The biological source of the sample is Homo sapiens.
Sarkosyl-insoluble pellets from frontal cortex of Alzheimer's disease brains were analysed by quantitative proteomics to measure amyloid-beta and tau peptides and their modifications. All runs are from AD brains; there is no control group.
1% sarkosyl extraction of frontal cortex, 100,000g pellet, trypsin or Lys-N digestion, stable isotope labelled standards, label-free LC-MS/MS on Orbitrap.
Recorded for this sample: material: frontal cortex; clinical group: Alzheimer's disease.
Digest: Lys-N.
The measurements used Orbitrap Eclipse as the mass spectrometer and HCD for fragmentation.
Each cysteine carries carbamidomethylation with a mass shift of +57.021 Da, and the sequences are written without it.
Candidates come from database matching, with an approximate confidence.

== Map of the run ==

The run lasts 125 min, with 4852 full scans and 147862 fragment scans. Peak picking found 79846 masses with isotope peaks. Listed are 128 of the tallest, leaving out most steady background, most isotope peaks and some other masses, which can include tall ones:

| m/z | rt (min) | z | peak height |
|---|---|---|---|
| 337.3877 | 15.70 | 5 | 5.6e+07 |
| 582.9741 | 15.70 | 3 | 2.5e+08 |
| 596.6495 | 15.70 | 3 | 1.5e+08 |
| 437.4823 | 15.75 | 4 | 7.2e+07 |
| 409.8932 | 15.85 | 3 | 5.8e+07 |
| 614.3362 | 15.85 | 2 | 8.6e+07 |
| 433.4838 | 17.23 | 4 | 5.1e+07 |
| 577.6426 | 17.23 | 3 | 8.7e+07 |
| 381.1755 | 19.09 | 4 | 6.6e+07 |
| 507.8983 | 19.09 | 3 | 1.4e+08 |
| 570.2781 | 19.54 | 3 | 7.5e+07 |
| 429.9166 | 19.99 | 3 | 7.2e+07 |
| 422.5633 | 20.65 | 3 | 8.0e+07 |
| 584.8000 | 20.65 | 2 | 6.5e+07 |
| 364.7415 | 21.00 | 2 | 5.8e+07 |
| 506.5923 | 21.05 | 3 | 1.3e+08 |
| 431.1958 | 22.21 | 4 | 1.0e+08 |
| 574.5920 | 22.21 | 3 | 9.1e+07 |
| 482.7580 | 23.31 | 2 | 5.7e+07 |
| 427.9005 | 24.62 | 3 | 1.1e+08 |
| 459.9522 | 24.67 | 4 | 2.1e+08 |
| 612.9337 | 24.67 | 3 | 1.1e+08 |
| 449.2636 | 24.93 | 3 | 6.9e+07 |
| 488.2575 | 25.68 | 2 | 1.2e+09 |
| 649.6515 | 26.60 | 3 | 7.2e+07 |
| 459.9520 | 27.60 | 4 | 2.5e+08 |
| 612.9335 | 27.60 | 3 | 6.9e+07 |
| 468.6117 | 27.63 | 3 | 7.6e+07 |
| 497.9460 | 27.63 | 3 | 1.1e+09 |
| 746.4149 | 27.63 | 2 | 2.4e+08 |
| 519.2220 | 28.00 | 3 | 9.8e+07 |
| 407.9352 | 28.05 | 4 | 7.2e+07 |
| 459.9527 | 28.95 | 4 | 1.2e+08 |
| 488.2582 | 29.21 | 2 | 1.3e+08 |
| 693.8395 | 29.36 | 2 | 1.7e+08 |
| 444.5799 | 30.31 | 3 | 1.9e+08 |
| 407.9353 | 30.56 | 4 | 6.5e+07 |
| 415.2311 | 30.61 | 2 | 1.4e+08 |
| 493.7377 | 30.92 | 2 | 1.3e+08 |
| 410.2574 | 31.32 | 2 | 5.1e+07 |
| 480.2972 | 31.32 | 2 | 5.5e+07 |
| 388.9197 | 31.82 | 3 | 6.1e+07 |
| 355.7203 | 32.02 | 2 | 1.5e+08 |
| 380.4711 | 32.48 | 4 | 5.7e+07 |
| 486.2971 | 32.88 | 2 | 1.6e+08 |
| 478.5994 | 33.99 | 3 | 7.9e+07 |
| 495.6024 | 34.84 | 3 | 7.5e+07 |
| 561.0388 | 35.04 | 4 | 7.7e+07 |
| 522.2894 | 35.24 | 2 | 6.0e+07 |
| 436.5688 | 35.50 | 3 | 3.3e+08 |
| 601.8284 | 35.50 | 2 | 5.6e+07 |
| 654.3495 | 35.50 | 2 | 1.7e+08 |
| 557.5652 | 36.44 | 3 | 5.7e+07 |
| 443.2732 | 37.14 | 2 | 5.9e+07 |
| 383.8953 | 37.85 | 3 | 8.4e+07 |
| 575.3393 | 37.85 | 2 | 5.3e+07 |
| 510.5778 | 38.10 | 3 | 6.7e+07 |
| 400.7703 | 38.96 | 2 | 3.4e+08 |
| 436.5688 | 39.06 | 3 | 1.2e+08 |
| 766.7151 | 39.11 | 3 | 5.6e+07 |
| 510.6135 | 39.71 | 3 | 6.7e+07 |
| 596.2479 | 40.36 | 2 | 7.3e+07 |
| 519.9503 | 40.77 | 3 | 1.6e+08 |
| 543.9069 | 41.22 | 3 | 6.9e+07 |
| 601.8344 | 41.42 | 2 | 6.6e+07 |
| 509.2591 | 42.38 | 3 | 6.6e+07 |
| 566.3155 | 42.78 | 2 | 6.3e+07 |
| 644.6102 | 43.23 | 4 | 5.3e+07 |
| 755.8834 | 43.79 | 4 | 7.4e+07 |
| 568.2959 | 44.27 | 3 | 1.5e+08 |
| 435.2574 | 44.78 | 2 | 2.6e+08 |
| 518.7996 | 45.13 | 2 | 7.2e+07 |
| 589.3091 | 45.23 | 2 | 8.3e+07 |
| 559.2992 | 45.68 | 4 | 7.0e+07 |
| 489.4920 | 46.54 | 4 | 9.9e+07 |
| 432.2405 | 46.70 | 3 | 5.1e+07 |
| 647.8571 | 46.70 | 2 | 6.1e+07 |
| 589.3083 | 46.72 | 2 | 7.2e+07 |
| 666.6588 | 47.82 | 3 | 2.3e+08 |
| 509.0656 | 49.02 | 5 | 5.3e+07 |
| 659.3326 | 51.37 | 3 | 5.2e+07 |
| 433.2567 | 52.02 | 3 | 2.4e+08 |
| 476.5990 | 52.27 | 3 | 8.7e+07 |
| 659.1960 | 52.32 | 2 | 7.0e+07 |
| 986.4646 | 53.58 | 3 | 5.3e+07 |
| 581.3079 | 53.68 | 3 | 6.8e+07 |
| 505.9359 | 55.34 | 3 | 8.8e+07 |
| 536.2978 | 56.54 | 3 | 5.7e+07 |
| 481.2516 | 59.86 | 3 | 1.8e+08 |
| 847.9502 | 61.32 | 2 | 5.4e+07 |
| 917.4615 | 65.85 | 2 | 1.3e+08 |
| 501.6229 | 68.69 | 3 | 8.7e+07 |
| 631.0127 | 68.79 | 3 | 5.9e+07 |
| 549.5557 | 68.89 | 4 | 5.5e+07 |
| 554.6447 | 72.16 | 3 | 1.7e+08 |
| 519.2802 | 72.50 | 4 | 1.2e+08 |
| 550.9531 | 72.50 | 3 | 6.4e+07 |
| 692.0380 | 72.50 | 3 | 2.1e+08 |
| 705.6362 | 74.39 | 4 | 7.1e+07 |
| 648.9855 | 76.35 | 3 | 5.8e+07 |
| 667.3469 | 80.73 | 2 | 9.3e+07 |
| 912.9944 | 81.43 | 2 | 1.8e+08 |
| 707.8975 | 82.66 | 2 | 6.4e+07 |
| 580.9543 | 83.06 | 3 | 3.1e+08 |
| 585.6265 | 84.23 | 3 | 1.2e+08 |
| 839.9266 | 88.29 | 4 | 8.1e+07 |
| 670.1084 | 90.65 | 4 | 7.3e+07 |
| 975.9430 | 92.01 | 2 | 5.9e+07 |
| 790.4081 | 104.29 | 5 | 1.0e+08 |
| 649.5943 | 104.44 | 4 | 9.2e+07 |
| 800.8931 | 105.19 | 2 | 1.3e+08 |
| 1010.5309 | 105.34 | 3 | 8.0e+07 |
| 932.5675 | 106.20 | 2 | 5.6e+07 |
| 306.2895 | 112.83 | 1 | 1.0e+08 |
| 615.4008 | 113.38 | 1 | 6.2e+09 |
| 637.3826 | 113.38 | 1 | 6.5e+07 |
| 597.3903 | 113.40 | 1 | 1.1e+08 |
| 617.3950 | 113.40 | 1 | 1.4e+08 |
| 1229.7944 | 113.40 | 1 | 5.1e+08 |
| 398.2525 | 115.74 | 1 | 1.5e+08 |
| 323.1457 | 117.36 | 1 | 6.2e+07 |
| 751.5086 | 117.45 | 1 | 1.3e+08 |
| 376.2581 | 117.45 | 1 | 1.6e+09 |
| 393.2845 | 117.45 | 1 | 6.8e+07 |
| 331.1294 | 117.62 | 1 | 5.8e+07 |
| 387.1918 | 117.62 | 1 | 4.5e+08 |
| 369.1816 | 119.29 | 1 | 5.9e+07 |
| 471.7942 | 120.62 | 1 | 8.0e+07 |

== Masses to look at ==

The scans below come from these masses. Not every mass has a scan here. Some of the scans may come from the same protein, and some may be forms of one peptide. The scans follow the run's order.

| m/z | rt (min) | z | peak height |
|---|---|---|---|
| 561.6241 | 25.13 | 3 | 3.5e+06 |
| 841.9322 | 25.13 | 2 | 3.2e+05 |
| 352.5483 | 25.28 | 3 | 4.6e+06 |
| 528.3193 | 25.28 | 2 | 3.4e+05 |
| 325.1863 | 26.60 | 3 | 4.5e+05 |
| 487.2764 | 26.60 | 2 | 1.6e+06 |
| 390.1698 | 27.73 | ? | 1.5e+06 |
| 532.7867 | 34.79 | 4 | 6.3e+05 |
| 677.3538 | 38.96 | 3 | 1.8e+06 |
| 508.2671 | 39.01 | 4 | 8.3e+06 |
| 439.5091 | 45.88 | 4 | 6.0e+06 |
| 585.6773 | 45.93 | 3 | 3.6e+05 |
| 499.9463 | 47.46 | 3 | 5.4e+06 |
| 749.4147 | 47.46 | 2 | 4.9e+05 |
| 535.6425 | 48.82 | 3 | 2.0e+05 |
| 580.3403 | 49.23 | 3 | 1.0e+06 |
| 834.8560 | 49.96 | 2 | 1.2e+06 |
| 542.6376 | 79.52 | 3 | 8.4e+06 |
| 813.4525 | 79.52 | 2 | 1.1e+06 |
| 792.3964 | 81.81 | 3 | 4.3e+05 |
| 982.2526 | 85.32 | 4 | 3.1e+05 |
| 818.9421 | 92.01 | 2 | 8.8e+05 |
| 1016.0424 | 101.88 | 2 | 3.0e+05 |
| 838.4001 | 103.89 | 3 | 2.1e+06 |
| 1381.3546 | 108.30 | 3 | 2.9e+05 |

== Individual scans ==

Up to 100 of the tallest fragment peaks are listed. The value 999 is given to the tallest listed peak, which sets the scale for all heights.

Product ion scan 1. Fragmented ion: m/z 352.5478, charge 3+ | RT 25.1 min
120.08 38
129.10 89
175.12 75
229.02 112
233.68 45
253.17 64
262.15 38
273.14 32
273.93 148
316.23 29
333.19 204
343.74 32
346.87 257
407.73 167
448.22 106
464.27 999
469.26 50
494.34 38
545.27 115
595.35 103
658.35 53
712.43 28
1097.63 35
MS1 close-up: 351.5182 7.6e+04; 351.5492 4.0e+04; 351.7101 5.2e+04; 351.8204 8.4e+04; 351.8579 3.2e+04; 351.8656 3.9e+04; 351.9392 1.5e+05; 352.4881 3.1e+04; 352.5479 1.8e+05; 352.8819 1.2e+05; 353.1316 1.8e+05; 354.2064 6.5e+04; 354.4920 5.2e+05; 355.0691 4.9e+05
Peptide call: KLRLPDASR
ID confidence: 0.99
Fragment ions: y(1)+ +R = 175.12; y(2)+ +S = 262.15; y(3)+ +A = 333.19; y(4)+ +D = 448.22; y(5)+ +P = 545.27; y(5)++ = 273.14; y(6)+ +L = 658.35; y(7)++ +R = 407.73; y(8)++ +L = 464.27; b(4)-NH3+ = 494.34; precursor-NH3+++ = 346.87

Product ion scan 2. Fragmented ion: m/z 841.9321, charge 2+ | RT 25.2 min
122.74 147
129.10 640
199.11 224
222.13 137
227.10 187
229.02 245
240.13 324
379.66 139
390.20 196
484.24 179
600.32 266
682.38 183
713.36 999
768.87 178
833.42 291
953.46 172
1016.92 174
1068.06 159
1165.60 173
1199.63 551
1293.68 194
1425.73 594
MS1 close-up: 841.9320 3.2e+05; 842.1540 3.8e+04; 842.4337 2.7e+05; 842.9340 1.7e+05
Peptide call: KEPEPKDEVLQQKD
ID confidence: 0.90
Fragment ions: y(3)+ +QKD = 390.20; y(10)+ = 1199.63; y(10)++ = 600.32; y(12)+ +PE = 1425.73; y(12)++ = 713.36; b(4)+ = 484.24; b(8)+ = 953.46; b(10)+ +VL = 1165.60; b(11)+ +Q = 1293.68; y(13)-H2O++ = 768.87; b(2)-H2O+ = 240.13; precursor-NH3++ = 833.42; int. EP-CO = 199.11; int. EP = 227.10; int. PKDEVL = 682.38

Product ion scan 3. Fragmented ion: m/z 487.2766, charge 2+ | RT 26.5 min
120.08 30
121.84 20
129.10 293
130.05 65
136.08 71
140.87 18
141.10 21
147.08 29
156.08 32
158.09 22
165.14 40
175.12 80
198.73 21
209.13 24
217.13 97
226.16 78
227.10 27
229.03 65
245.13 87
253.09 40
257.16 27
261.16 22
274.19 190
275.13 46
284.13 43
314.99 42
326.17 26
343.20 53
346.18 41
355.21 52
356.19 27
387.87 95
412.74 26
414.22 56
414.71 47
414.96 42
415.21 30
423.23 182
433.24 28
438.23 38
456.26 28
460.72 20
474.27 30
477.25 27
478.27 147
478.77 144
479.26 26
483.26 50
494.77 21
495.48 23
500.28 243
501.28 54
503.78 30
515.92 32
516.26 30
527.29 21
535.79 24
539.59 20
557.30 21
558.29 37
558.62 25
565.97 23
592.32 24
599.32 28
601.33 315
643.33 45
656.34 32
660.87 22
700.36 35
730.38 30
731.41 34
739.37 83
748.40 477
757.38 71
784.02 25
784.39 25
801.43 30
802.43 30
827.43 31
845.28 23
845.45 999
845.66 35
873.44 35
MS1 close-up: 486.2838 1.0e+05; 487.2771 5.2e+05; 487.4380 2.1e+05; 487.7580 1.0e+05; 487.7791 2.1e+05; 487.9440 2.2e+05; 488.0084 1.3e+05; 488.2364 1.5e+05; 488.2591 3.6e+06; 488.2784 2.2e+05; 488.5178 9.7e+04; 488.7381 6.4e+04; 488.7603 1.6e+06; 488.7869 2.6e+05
Peptide call: KPFTPEVR
ID confidence: 0.99
Fragment ions: y(1)+ +R = 175.12; y(2)+ +V = 274.19; y(4)+ +PE = 500.28; y(5)+ +T = 601.33; y(6)+ +F = 748.40; y(7)+ +P = 845.45; y(7)++ = 423.23; b(2)+ +KP = 226.16; b(4)+ +FT = 474.27; b(6)+ +PE = 700.36; y(1)-NH3+ = 158.09; y(2)-NH3+ = 257.16; y(4)-NH3+ = 483.26; y(6)-H2O+ = 730.38; y(7)-H2O+ = 827.43; y(7)-H2O++ = 414.22; y(7)-NH3++ = 414.71; b(2)-NH3+ = 209.13; b(3)-H2O+ = 355.21; b(3)-NH3+ = 356.19; b(4)-H2O+ = 456.26; precursor-H2O++ = 478.27; precursor-NH3++ = 478.77; int. PF-CO = 217.13; int. PE = 227.10; int. PF = 245.13; int. PEV = 326.17; int. PFT = 346.18; F immonium = 120.08

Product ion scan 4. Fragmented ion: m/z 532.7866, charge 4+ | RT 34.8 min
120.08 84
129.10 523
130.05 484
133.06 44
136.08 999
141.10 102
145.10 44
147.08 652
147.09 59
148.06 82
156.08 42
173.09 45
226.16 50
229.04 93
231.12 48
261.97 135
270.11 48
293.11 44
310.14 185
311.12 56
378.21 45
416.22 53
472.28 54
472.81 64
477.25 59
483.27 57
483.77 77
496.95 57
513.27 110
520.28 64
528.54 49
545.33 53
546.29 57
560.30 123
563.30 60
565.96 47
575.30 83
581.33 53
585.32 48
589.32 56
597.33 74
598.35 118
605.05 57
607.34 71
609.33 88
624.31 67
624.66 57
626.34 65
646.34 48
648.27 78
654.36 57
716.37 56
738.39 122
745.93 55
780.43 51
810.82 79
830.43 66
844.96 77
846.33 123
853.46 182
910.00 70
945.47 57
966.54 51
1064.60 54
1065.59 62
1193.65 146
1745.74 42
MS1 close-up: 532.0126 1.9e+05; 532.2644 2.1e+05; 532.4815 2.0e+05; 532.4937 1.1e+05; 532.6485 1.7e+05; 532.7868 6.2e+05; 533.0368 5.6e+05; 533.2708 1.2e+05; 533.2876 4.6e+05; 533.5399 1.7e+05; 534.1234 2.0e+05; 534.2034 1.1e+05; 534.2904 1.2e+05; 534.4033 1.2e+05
Peptide call: KTLEHKEVVEPKDTAIYQ
ID confidence: 0.90
Fragment ions: y(1)+ +Q = 147.08; y(2)+ +Y = 310.14; b(4)+ = 472.28; b(5)+ +H = 609.33; b(8)++ +KEV = 483.27; b(9)+ +V = 1064.60; b(10)+ +E = 1193.65; b(10)++ = 597.33; b(15)++ = 853.46; b(16)++ +I = 910.00; y(1)-NH3+ = 130.05; y(2)-NH3+ = 293.11; b(15)-NH3++ = 844.96; precursor-NH3++++ = 528.54; int. TA-CO = 145.10; int. TA = 173.09; int. PK = 226.16; int. PKDTA = 513.27; Y immonium = 136.08; b(9)+ 13C = 1065.59

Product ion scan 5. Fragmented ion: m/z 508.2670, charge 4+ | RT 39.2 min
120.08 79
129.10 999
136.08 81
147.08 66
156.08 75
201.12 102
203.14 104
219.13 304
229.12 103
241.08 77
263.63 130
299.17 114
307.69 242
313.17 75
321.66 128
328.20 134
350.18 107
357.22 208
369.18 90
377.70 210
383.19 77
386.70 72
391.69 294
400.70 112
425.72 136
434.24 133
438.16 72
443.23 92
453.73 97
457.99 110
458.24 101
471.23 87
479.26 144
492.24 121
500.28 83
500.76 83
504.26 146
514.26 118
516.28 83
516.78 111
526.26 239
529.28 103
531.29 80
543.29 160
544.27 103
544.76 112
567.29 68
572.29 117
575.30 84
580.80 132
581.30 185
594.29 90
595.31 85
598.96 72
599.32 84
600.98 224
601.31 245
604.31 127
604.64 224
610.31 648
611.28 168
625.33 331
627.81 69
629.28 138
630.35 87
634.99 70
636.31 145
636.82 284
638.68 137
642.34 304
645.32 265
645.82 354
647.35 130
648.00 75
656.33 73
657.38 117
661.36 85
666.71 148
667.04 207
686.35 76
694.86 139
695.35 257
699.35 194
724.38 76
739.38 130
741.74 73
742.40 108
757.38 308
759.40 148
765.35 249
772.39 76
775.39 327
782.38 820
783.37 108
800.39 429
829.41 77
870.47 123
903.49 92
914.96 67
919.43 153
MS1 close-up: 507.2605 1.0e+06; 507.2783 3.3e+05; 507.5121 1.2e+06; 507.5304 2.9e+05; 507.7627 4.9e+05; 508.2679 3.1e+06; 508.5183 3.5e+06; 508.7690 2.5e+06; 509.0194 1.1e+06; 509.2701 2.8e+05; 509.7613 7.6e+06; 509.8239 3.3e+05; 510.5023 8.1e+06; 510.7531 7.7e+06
Peptide call: KREEVVEEGAKEARSELA
ID confidence: 0.90
Fragment ions: y(2)+ +LA = 203.14; y(7)+ = 775.39; y(8)+ +K = 903.49; y(10)++ +GA = 516.28; y(11)++ +E = 580.80; y(12)++ +E = 645.32; y(13)++ +V = 694.86; b(4)+ = 543.29; b(7)+ +VVE = 870.47; y(7)-H2O+ = 757.38; y(9)-NH3++ = 479.26; y(12)-H2O++ = 636.31; y(15)-NH3++ = 800.39; b(4)-NH3+ = 526.26; b(4)-NH3++ = 263.63; b(5)-NH3+ = 625.33; b(5)-NH3++ = 313.17; int. REEV = 514.26; y(11)++ 13C = 581.30; y(12)++ 13C = 645.82

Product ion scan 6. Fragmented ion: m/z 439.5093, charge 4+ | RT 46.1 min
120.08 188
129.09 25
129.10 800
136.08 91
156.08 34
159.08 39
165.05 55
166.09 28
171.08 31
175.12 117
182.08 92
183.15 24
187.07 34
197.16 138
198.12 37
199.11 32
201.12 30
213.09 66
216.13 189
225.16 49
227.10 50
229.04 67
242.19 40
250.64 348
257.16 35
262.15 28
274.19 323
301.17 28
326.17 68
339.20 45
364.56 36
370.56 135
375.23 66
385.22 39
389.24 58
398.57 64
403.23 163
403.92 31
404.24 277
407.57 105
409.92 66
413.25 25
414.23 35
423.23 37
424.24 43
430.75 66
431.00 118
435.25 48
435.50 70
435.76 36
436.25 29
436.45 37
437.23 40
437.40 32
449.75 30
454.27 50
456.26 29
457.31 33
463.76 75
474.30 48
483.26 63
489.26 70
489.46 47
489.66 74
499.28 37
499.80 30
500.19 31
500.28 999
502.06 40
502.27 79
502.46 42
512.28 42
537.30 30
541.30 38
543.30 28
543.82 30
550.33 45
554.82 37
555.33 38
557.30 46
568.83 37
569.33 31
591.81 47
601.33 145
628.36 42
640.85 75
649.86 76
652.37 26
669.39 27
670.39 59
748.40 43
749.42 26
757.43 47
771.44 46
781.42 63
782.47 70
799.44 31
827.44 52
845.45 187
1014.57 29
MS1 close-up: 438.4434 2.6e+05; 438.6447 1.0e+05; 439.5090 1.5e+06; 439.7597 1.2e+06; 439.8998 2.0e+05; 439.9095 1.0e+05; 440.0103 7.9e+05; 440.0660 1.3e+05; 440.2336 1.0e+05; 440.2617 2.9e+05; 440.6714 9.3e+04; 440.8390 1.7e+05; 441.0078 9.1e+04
Against scan 3, this peptide measures about 781.47 Da heavier. Recurring here: that scan's y(1)+, y(2)+, y(4)+, y(5)+, y(6)+, y(7)+ and y(7)++.
Peptide call: KISKPDLKPFTPEVR
ID confidence: 0.99
Fragment ions: y(1)+ +R = 175.12; y(2)+ +V = 274.19; y(3)+ +E = 403.23; y(4)+ +P = 500.28; y(4)++ = 250.64; y(5)+ +T = 601.33; y(5)++ = 301.17; y(6)+ +F = 748.40; y(7)+ +P = 845.45; y(7)++ = 423.23; y(9)++ +LK = 543.82; y(11)++ +PD = 649.86; y(13)++ +SK = 757.43; b(2)+ +KI = 242.19; b(4)+ +SK = 457.31; b(6)+ +PD = 669.39; y(2)-NH3+ = 257.16; y(3)-H2O+ = 385.22; y(4)-NH3+ = 483.26; y(7)-H2O+ = 827.44; y(11)-H2O++ = 640.85; b(2)-NH3+ = 225.16; b(6)-NH3+ = 652.37; b(10)-NH3++ = 569.33; precursor-NH3++++ = 435.25; int. SK-H2O = 198.12; int. TP = 199.11; int. IS = 201.12; int. PD = 213.09; int. SK = 216.13; int. PE = 227.10; int. PDL = 326.17; int. KPDL = 454.27; F immonium = 120.08; precursor-NH3++++ 13C = 435.50; precursor-NH3++++ 13C2 = 435.76

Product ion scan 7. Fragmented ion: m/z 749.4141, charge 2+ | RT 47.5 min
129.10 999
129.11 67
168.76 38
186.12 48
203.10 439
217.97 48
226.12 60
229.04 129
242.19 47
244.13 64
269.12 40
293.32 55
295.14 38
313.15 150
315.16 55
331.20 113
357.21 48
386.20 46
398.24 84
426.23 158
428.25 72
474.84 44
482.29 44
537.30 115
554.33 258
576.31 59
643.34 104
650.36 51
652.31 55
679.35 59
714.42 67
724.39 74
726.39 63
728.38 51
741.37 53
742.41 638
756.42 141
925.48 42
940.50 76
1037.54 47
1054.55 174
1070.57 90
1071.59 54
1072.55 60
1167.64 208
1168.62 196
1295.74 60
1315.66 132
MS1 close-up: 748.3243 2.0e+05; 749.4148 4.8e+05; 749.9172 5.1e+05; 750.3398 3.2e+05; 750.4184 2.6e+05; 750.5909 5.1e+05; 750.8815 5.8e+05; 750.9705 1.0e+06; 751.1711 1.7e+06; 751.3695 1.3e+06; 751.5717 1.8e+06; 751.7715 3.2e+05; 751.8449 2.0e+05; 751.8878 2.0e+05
Peptide call: KDLASGAVPTNLKPS
ID confidence: 0.99
Fragment ions: y(2)+ +PS = 203.10; y(3)+ +K = 331.20; y(7)+ = 756.42; y(11)+ = 1070.57; b(2)+ +KD = 244.13; b(3)+ +L = 357.21; b(4)+ +A = 428.25; b(7)+ +SGA = 643.34; b(8)+ +V = 742.41; b(10)+ +PT = 940.50; b(11)+ +N = 1054.55; b(12)+ +L = 1167.64; b(13)+ +K = 1295.74; b(2)-H2O+ = 226.12; b(8)-H2O+ = 724.39; a(8)+ = 714.42; int. LK = 242.19; int. PTN-H2O = 295.14; int. PTN = 313.15; int. SGAV = 315.16; int. PTNL = 426.23; int. PTNLK = 554.33

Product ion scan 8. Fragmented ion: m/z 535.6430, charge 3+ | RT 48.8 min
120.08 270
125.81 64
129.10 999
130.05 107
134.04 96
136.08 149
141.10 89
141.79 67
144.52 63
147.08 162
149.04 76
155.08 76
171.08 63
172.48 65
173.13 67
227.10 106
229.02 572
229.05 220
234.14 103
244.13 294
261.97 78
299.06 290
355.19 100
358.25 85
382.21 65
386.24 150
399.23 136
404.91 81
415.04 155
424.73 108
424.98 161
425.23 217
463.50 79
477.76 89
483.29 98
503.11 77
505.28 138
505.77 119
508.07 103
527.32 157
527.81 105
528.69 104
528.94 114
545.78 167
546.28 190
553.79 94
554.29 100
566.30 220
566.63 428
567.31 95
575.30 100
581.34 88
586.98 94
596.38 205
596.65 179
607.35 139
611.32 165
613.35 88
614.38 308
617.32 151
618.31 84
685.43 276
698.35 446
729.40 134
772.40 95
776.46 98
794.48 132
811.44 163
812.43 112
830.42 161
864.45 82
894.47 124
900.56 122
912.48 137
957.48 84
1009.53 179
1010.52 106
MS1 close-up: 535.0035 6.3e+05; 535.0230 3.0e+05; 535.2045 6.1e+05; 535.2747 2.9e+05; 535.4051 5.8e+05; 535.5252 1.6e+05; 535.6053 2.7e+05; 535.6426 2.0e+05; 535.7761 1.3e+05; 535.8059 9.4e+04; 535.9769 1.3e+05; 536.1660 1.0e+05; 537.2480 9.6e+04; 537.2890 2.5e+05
Peptide call: KGTVPLPTISGHREL
ID confidence: 0.99
Fragment ions: y(4)+ = 554.29; y(5)+ +G = 611.32; y(6)+ +S = 698.35; y(7)+ +I = 811.44; y(8)+ +T = 912.48; y(9)+ +P = 1009.53; y(9)++ = 505.28; b(4)+ = 386.24; b(5)+ +P = 483.29; b(6)+ +L = 596.38; b(8)+ +PT = 794.48; y(3)-H2O+ = 399.23; y(8)-H2O+ = 894.47; b(8)-H2O+ = 776.46; a(4)+ = 358.25

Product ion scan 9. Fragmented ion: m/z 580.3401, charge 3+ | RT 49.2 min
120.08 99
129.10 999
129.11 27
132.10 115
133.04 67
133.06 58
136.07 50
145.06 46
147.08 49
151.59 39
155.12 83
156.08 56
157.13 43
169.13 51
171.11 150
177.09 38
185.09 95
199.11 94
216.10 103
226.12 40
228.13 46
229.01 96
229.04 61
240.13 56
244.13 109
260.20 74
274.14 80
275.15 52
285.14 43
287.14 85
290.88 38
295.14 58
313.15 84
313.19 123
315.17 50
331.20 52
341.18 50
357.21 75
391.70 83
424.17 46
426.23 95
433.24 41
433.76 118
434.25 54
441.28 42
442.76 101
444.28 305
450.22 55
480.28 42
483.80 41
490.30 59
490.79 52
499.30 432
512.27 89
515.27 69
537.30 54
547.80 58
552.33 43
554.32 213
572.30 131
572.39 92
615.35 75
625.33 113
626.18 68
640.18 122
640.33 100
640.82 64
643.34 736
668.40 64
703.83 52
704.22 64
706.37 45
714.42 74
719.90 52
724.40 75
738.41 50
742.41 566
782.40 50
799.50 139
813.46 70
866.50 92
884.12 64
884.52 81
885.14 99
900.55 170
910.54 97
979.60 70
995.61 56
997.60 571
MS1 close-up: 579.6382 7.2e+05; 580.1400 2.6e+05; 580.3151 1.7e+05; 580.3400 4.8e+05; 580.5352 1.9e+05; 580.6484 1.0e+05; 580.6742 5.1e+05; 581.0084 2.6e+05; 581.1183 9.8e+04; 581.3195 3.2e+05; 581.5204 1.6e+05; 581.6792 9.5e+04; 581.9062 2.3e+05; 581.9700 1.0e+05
Against scan 7, the neutral mass is about 241.18 Da heavier. The peaks in common include scan 7's b(2)+, b(3)+, b(7)+ and b(8)+. Moved by the same mass: scan 7's y(2)+ to 444.28 (y(4)+ here), y(7)+ to 997.60 (y(9)+ here).
Peptide call: KDLASGAVPTNLKPSKI
ID confidence: 0.99
Fragment ions: y(1)+ +I = 132.10; y(2)+ +K = 260.20; y(4)+ +PS = 444.28; y(7)+ +NLK = 799.50; y(8)+ +T = 900.55; y(9)+ +P = 997.60; y(9)++ = 499.30; b(2)+ +KD = 244.13; b(3)+ +L = 357.21; b(6)+ +ASG = 572.30; b(7)+ +A = 643.34; b(8)+ +V = 742.41; y(9)-H2O+ = 979.60; y(9)-H2O++ = 490.30; y(9)-NH3++ = 490.79; b(2)-H2O+ = 226.12; b(7)-H2O+ = 625.33; b(8)-H2O+ = 724.40; a(7)+ = 615.35; a(8)+ = 714.42; int. ASG = 216.10; int. GAV = 228.13; int. ASGA = 287.14; int. PTN-H2O = 295.14; int. PTN = 313.15; int. KPS = 313.19; int. SGAV = 315.17; int. PTNL = 426.23; int. KPSK = 441.28

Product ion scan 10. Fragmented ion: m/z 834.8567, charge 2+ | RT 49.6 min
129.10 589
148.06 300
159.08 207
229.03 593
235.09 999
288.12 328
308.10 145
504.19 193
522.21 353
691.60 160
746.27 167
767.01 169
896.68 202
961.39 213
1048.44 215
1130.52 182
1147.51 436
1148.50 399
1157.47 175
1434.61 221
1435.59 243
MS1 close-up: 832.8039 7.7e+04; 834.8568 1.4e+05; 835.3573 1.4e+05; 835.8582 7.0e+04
Peptide call: KSPPCEDFSVTGESE
ID confidence: 0.90
Fragment ions: y(1)+ +E = 148.06; y(2)+ +S = 235.09; y(5)+ +TGE = 522.21; b(9)+ = 1048.44; b(10)+ +V = 1147.51; b(13)+ +TGE = 1434.61; y(5)-H2O+ = 504.19; int. TG = 159.08; int. TGE = 288.12

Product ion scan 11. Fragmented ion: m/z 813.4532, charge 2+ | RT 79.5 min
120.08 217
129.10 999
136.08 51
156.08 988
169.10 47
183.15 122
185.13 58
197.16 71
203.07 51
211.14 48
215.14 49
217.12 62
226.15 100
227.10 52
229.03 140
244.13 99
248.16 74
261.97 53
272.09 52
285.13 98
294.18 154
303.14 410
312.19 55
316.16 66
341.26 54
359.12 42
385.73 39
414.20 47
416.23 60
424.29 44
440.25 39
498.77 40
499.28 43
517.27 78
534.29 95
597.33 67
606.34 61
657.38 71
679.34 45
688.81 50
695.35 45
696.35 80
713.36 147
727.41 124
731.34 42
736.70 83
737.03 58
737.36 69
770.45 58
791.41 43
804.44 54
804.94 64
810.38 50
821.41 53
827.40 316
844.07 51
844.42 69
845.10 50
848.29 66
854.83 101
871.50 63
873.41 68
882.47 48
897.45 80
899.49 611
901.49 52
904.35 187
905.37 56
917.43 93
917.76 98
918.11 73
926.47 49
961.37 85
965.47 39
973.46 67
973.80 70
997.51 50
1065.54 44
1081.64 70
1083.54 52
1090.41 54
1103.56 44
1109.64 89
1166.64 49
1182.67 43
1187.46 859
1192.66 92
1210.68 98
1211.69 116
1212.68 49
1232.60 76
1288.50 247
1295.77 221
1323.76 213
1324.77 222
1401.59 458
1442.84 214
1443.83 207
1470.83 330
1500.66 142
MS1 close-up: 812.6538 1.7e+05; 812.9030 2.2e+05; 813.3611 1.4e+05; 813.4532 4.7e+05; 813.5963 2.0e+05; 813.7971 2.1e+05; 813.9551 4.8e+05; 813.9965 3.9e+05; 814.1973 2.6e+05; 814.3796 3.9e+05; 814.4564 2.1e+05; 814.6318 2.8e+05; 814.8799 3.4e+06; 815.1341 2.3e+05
Peptide call: RVVSNTIEPLTLFH
ID confidence: 0.99
Fragment ions: y(1)+ +H = 156.08; y(2)+ +F = 303.14; y(3)+ +L = 416.23; y(4)+ +T = 517.27; y(6)+ +PL = 727.41; b(6)+ = 657.38; b(7)+ +I = 770.45; b(7)++ = 385.73; b(8)+ +E = 899.49; b(9)++ +P = 498.77; b(10)+ +L = 1109.64; b(11)+ +T = 1210.68; b(12)+ +L = 1323.76; b(13)+ +F = 1470.83; y(2)-H2O+ = 285.13; y(10)-H2O+ = 1166.64; b(8)-NH3+ = 882.47; b(11)-H2O+ = 1192.66; b(11)-NH3++ = 597.33; a(8)+ = 871.50; a(10)+ = 1081.64; a(12)+ = 1295.77; a(13)+ = 1442.84; precursor-H2O++ = 804.44; precursor-NH3++ = 804.94; int. PLT-H2O = 294.18; int. PLT = 312.19; F immonium = 120.08; b(9)++ 13C = 499.28; b(11)+ 13C = 1211.69; b(12)+ 13C = 1324.77

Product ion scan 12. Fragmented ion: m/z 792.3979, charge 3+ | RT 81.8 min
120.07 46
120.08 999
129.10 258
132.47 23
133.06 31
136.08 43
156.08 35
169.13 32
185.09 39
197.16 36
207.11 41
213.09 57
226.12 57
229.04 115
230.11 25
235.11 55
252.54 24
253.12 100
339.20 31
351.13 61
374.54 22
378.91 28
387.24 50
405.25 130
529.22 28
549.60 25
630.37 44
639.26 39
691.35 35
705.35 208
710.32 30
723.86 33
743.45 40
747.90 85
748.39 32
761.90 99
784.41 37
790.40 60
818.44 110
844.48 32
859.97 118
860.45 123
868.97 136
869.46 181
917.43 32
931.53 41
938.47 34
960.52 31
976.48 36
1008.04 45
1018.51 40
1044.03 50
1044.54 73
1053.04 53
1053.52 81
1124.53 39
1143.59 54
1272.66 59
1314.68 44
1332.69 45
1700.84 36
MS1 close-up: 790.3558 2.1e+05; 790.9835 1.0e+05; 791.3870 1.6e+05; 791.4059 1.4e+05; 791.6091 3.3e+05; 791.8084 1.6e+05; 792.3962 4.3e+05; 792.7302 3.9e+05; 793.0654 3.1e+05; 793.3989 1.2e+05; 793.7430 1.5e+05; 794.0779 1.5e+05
Peptide call: KYLPGAITSPDEHILTPDSSFS
ID confidence: 0.99
Fragment ions: y(2)+ +FS = 253.12; y(6)+ = 639.26; b(3)+ +KYL = 405.25; b(6)+ +PGA = 630.37; b(7)+ +I = 743.45; b(9)+ +TS = 931.53; b(11)+ +PD = 1143.59; b(12)+ +E = 1272.66; b(13)++ +H = 705.35; b(14)++ +I = 761.90; b(15)++ +L = 818.44; b(16)++ +T = 868.97; b(19)++ +PDS = 1018.51; y(2)-H2O+ = 235.11; b(3)-H2O+ = 387.24; b(16)-H2O++ = 859.97; b(16)-NH3++ = 860.45; b(20)-H2O++ = 1053.04; b(20)-NH3++ = 1053.52; int. SP = 185.09; int. PD = 213.09; int. PGA = 226.12; int. LPGA = 339.20; F immonium = 120.08; Y immonium = 136.08

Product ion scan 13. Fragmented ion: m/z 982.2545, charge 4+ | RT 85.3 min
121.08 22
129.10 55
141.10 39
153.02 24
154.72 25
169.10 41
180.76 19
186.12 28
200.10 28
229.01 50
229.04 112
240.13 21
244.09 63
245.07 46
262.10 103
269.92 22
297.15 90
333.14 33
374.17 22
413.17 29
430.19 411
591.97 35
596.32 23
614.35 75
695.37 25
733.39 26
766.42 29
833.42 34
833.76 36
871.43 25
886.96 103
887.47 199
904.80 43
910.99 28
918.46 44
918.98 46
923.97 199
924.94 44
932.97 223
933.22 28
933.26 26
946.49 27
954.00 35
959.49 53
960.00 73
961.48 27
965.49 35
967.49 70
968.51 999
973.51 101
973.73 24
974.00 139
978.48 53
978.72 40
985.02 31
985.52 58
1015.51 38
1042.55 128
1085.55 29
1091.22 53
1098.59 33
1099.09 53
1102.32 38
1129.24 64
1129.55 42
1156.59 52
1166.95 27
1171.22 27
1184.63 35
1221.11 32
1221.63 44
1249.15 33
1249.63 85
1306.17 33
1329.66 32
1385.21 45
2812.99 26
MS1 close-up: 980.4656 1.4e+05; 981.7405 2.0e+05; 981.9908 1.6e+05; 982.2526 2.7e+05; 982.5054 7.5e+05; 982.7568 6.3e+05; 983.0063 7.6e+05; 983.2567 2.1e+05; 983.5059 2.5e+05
Peptide call: KEEKVPPPRSPQAQEAPVNIDEGLTGCTIQLLPAQD
ID confidence: 0.60
Fragment ions: y(2)+ +QD = 262.10; y(3)+ +A = 333.14; y(4)+ +P = 430.19; b(5)+ = 614.35; b(16)++ = 886.96; b(18)++ +PV = 985.02; b(20)++ +NI = 1098.59; b(23)++ +DEG = 1249.15; y(2)-H2O+ = 244.09; y(2)-NH3+ = 245.07; y(4)-NH3+ = 413.17; b(2)-H2O+ = 240.13; b(16)++ 13C = 887.47; b(18)++ 13C = 985.52; b(20)++ 13C = 1099.09

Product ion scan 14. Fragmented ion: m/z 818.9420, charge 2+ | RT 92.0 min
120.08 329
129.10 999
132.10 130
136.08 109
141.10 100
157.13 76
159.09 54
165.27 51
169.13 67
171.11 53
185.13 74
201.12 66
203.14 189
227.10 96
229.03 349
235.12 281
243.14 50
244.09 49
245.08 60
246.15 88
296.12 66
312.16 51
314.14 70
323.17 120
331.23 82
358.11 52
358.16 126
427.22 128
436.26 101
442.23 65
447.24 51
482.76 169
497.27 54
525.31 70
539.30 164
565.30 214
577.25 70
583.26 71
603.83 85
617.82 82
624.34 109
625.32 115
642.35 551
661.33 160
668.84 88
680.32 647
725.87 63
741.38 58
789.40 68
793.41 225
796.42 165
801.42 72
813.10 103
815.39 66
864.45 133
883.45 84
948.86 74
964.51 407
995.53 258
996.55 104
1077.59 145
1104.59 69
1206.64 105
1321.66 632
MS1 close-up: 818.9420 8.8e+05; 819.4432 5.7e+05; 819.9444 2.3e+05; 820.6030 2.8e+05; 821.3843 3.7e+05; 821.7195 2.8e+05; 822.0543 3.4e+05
Peptide call: KSPESLPGPALEDIAI
ID confidence: 0.99
Fragment ions: y(1)+ +I = 132.10; y(2)+ +A = 203.14; y(10)+ = 995.53; b(4)+ = 442.23; b(6)+ +SL = 642.35; b(8)+ +PG = 796.42; b(9)++ +P = 447.24; b(10)+ +A = 964.51; b(10)++ = 482.76; b(11)+ +L = 1077.59; b(11)++ = 539.30; b(12)+ +E = 1206.64; b(12)++ = 603.83; b(13)+ +D = 1321.66; b(13)++ = 661.33; y(2)-H2O+ = 185.13; b(6)-H2O+ = 624.34; b(6)-NH3+ = 625.32; int. SPE-H2O = 296.12; int. SPE = 314.14; int. PGPA = 323.17; int. LED = 358.16; int. PESL = 427.22; int. PGPAL = 436.26; int. PGPALE = 565.30

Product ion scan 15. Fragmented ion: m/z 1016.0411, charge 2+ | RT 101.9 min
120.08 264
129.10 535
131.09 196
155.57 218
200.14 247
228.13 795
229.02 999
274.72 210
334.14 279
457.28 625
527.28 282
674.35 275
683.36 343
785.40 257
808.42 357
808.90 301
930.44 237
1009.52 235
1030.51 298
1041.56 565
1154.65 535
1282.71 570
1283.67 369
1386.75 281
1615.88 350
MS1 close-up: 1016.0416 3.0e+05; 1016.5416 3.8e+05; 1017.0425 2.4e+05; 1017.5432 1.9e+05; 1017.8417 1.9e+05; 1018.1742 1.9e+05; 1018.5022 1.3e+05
Peptide call: KQLSPESLGTLQFGELNLG
ID confidence: 0.90
Fragment ions: b(4)+ = 457.28; b(6)+ +PE = 683.36; b(10)+ = 1041.56; b(11)+ +L = 1154.65; b(12)+ +Q = 1282.71; b(15)++ +FGE = 808.42; y(5)-H2O+ = 527.28; int. FGE = 334.14; F immonium = 120.08

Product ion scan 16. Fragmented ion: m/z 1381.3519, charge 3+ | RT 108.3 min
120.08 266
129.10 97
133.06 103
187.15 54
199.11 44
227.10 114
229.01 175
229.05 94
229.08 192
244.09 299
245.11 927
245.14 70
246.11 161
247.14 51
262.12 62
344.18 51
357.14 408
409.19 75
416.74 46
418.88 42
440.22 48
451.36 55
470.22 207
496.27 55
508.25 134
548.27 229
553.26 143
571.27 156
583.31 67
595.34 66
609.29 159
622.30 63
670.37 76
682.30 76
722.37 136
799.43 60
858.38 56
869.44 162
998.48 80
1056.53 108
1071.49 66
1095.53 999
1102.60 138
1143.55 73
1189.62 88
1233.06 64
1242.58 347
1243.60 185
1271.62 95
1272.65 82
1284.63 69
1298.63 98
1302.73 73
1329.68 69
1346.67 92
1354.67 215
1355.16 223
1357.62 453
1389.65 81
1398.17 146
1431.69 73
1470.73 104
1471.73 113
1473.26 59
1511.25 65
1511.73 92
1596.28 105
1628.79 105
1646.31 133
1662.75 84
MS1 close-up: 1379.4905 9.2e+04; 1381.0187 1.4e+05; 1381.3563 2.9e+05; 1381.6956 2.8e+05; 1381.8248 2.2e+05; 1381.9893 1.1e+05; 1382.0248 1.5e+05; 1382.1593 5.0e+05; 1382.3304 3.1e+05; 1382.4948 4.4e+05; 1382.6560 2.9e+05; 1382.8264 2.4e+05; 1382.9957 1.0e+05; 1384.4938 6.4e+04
Peptide call: KVAELEEEQSQGSSSYSDWVKNLISPELGVVFFNVPE via the M+1 peak
ID confidence: 0.80
Alternative assignments: KVAELEEEQSQGSSSYSDWVKN(+0.98)LISPELGVVFFNVPE, probability 0.05
A deamidated peptide is hard to tell from a heavier isotope of the unmodified one.
Fragment ions for the leading candidate: y(2)+ +PE = 245.11; y(3)+ +V = 344.18; y(12)+ = 1346.67; b(6)+ = 670.37; b(7)+ +E = 799.43; b(9)+ +EQ = 1056.53; b(10)+ +S = 1143.55; b(11)+ +Q = 1271.62; b(24)++ = 1354.67; b(25)++ +S = 1398.17; b(27)++ +PE = 1511.25; b(29)++ +LG = 1596.28; y(2)-H2O+ = 227.10; y(4)-H2O+ = 440.22; y(10)-H2O+ = 1102.60; y(12)-NH3+ = 1329.68; y(24)-NH3++ = 1355.16; b(22)-NH3++ = 1233.06; b(25)-NH3++ = 1389.65; int. FFN = 409.19; F immonium = 120.08

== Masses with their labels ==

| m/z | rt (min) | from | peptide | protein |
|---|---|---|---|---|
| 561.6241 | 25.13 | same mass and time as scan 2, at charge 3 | KEPEPKDEVLQQKD | MAP1A |
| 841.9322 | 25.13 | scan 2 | KEPEPKDEVLQQKD | MAP1A |
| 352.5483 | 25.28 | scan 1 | KLRLPDASR | MAP1A |
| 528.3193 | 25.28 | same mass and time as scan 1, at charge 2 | KLRLPDASR | MAP1A |
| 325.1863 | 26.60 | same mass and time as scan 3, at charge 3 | KPFTPEVR | MAP1A |
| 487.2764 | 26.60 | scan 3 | KPFTPEVR | MAP1A |
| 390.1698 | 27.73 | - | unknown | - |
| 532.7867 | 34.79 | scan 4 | KTLEHKEVVEPKDTAIYQ | MAP1A |
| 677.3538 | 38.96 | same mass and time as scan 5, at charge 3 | KREEVVEEGAKEARSELA | MAP1A |
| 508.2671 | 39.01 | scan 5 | KREEVVEEGAKEARSELA | MAP1A |
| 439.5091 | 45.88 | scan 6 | KISKPDLKPFTPEVR | MAP1A |
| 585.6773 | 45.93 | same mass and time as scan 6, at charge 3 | KISKPDLKPFTPEVR | MAP1A |
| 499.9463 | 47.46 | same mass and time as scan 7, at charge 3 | KDLASGAVPTNLKPS | MAP1A |
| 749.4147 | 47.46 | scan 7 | KDLASGAVPTNLKPS | MAP1A |
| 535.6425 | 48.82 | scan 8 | KGTVPLPTISGHREL | MAP1A |
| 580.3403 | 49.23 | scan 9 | KDLASGAVPTNLKPSKI | MAP1A |
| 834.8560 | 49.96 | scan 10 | KSPPCEDFSVTGESE | MAP1A |
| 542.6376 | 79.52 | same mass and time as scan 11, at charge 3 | RVVSNTIEPLTLFH | MAP1A |
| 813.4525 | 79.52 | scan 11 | RVVSNTIEPLTLFH | MAP1A |
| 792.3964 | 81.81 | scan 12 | KYLPGAITSPDEHILTPDSSFS | MAP1A |
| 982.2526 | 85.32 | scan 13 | KEEKVPPPRSPQAQEAPVNIDEGLTGCTIQLLPAQD (uncertain) | MAP1A, if the peptide is right |
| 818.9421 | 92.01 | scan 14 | KSPESLPGPALEDIAI | MAP1A |
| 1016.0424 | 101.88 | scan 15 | KQLSPESLGTLQFGELNLG | MAP1A |
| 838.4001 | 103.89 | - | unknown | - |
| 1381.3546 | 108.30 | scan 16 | KVAELEEEQSQGSSSYSDWVKNLISPELGVVFFNVPE via the M+1 peak (uncertain) | MAP1A |

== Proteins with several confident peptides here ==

- Scans 1, 2, 3, 4, 5, 6, 7, 8, 9, 10, 11, 12, 14, 15 and 16: 15 peptides of Microtubule-associated protein 1A (MAP1A, P78559). These scans cover residues 105-150, 178-191, 297-313, 336-353, 458-472, 509-523, 908-922, 1215-1233, 1303-1340 and 1358-1389 of its 2803 residues. Scan 13 may belong here too.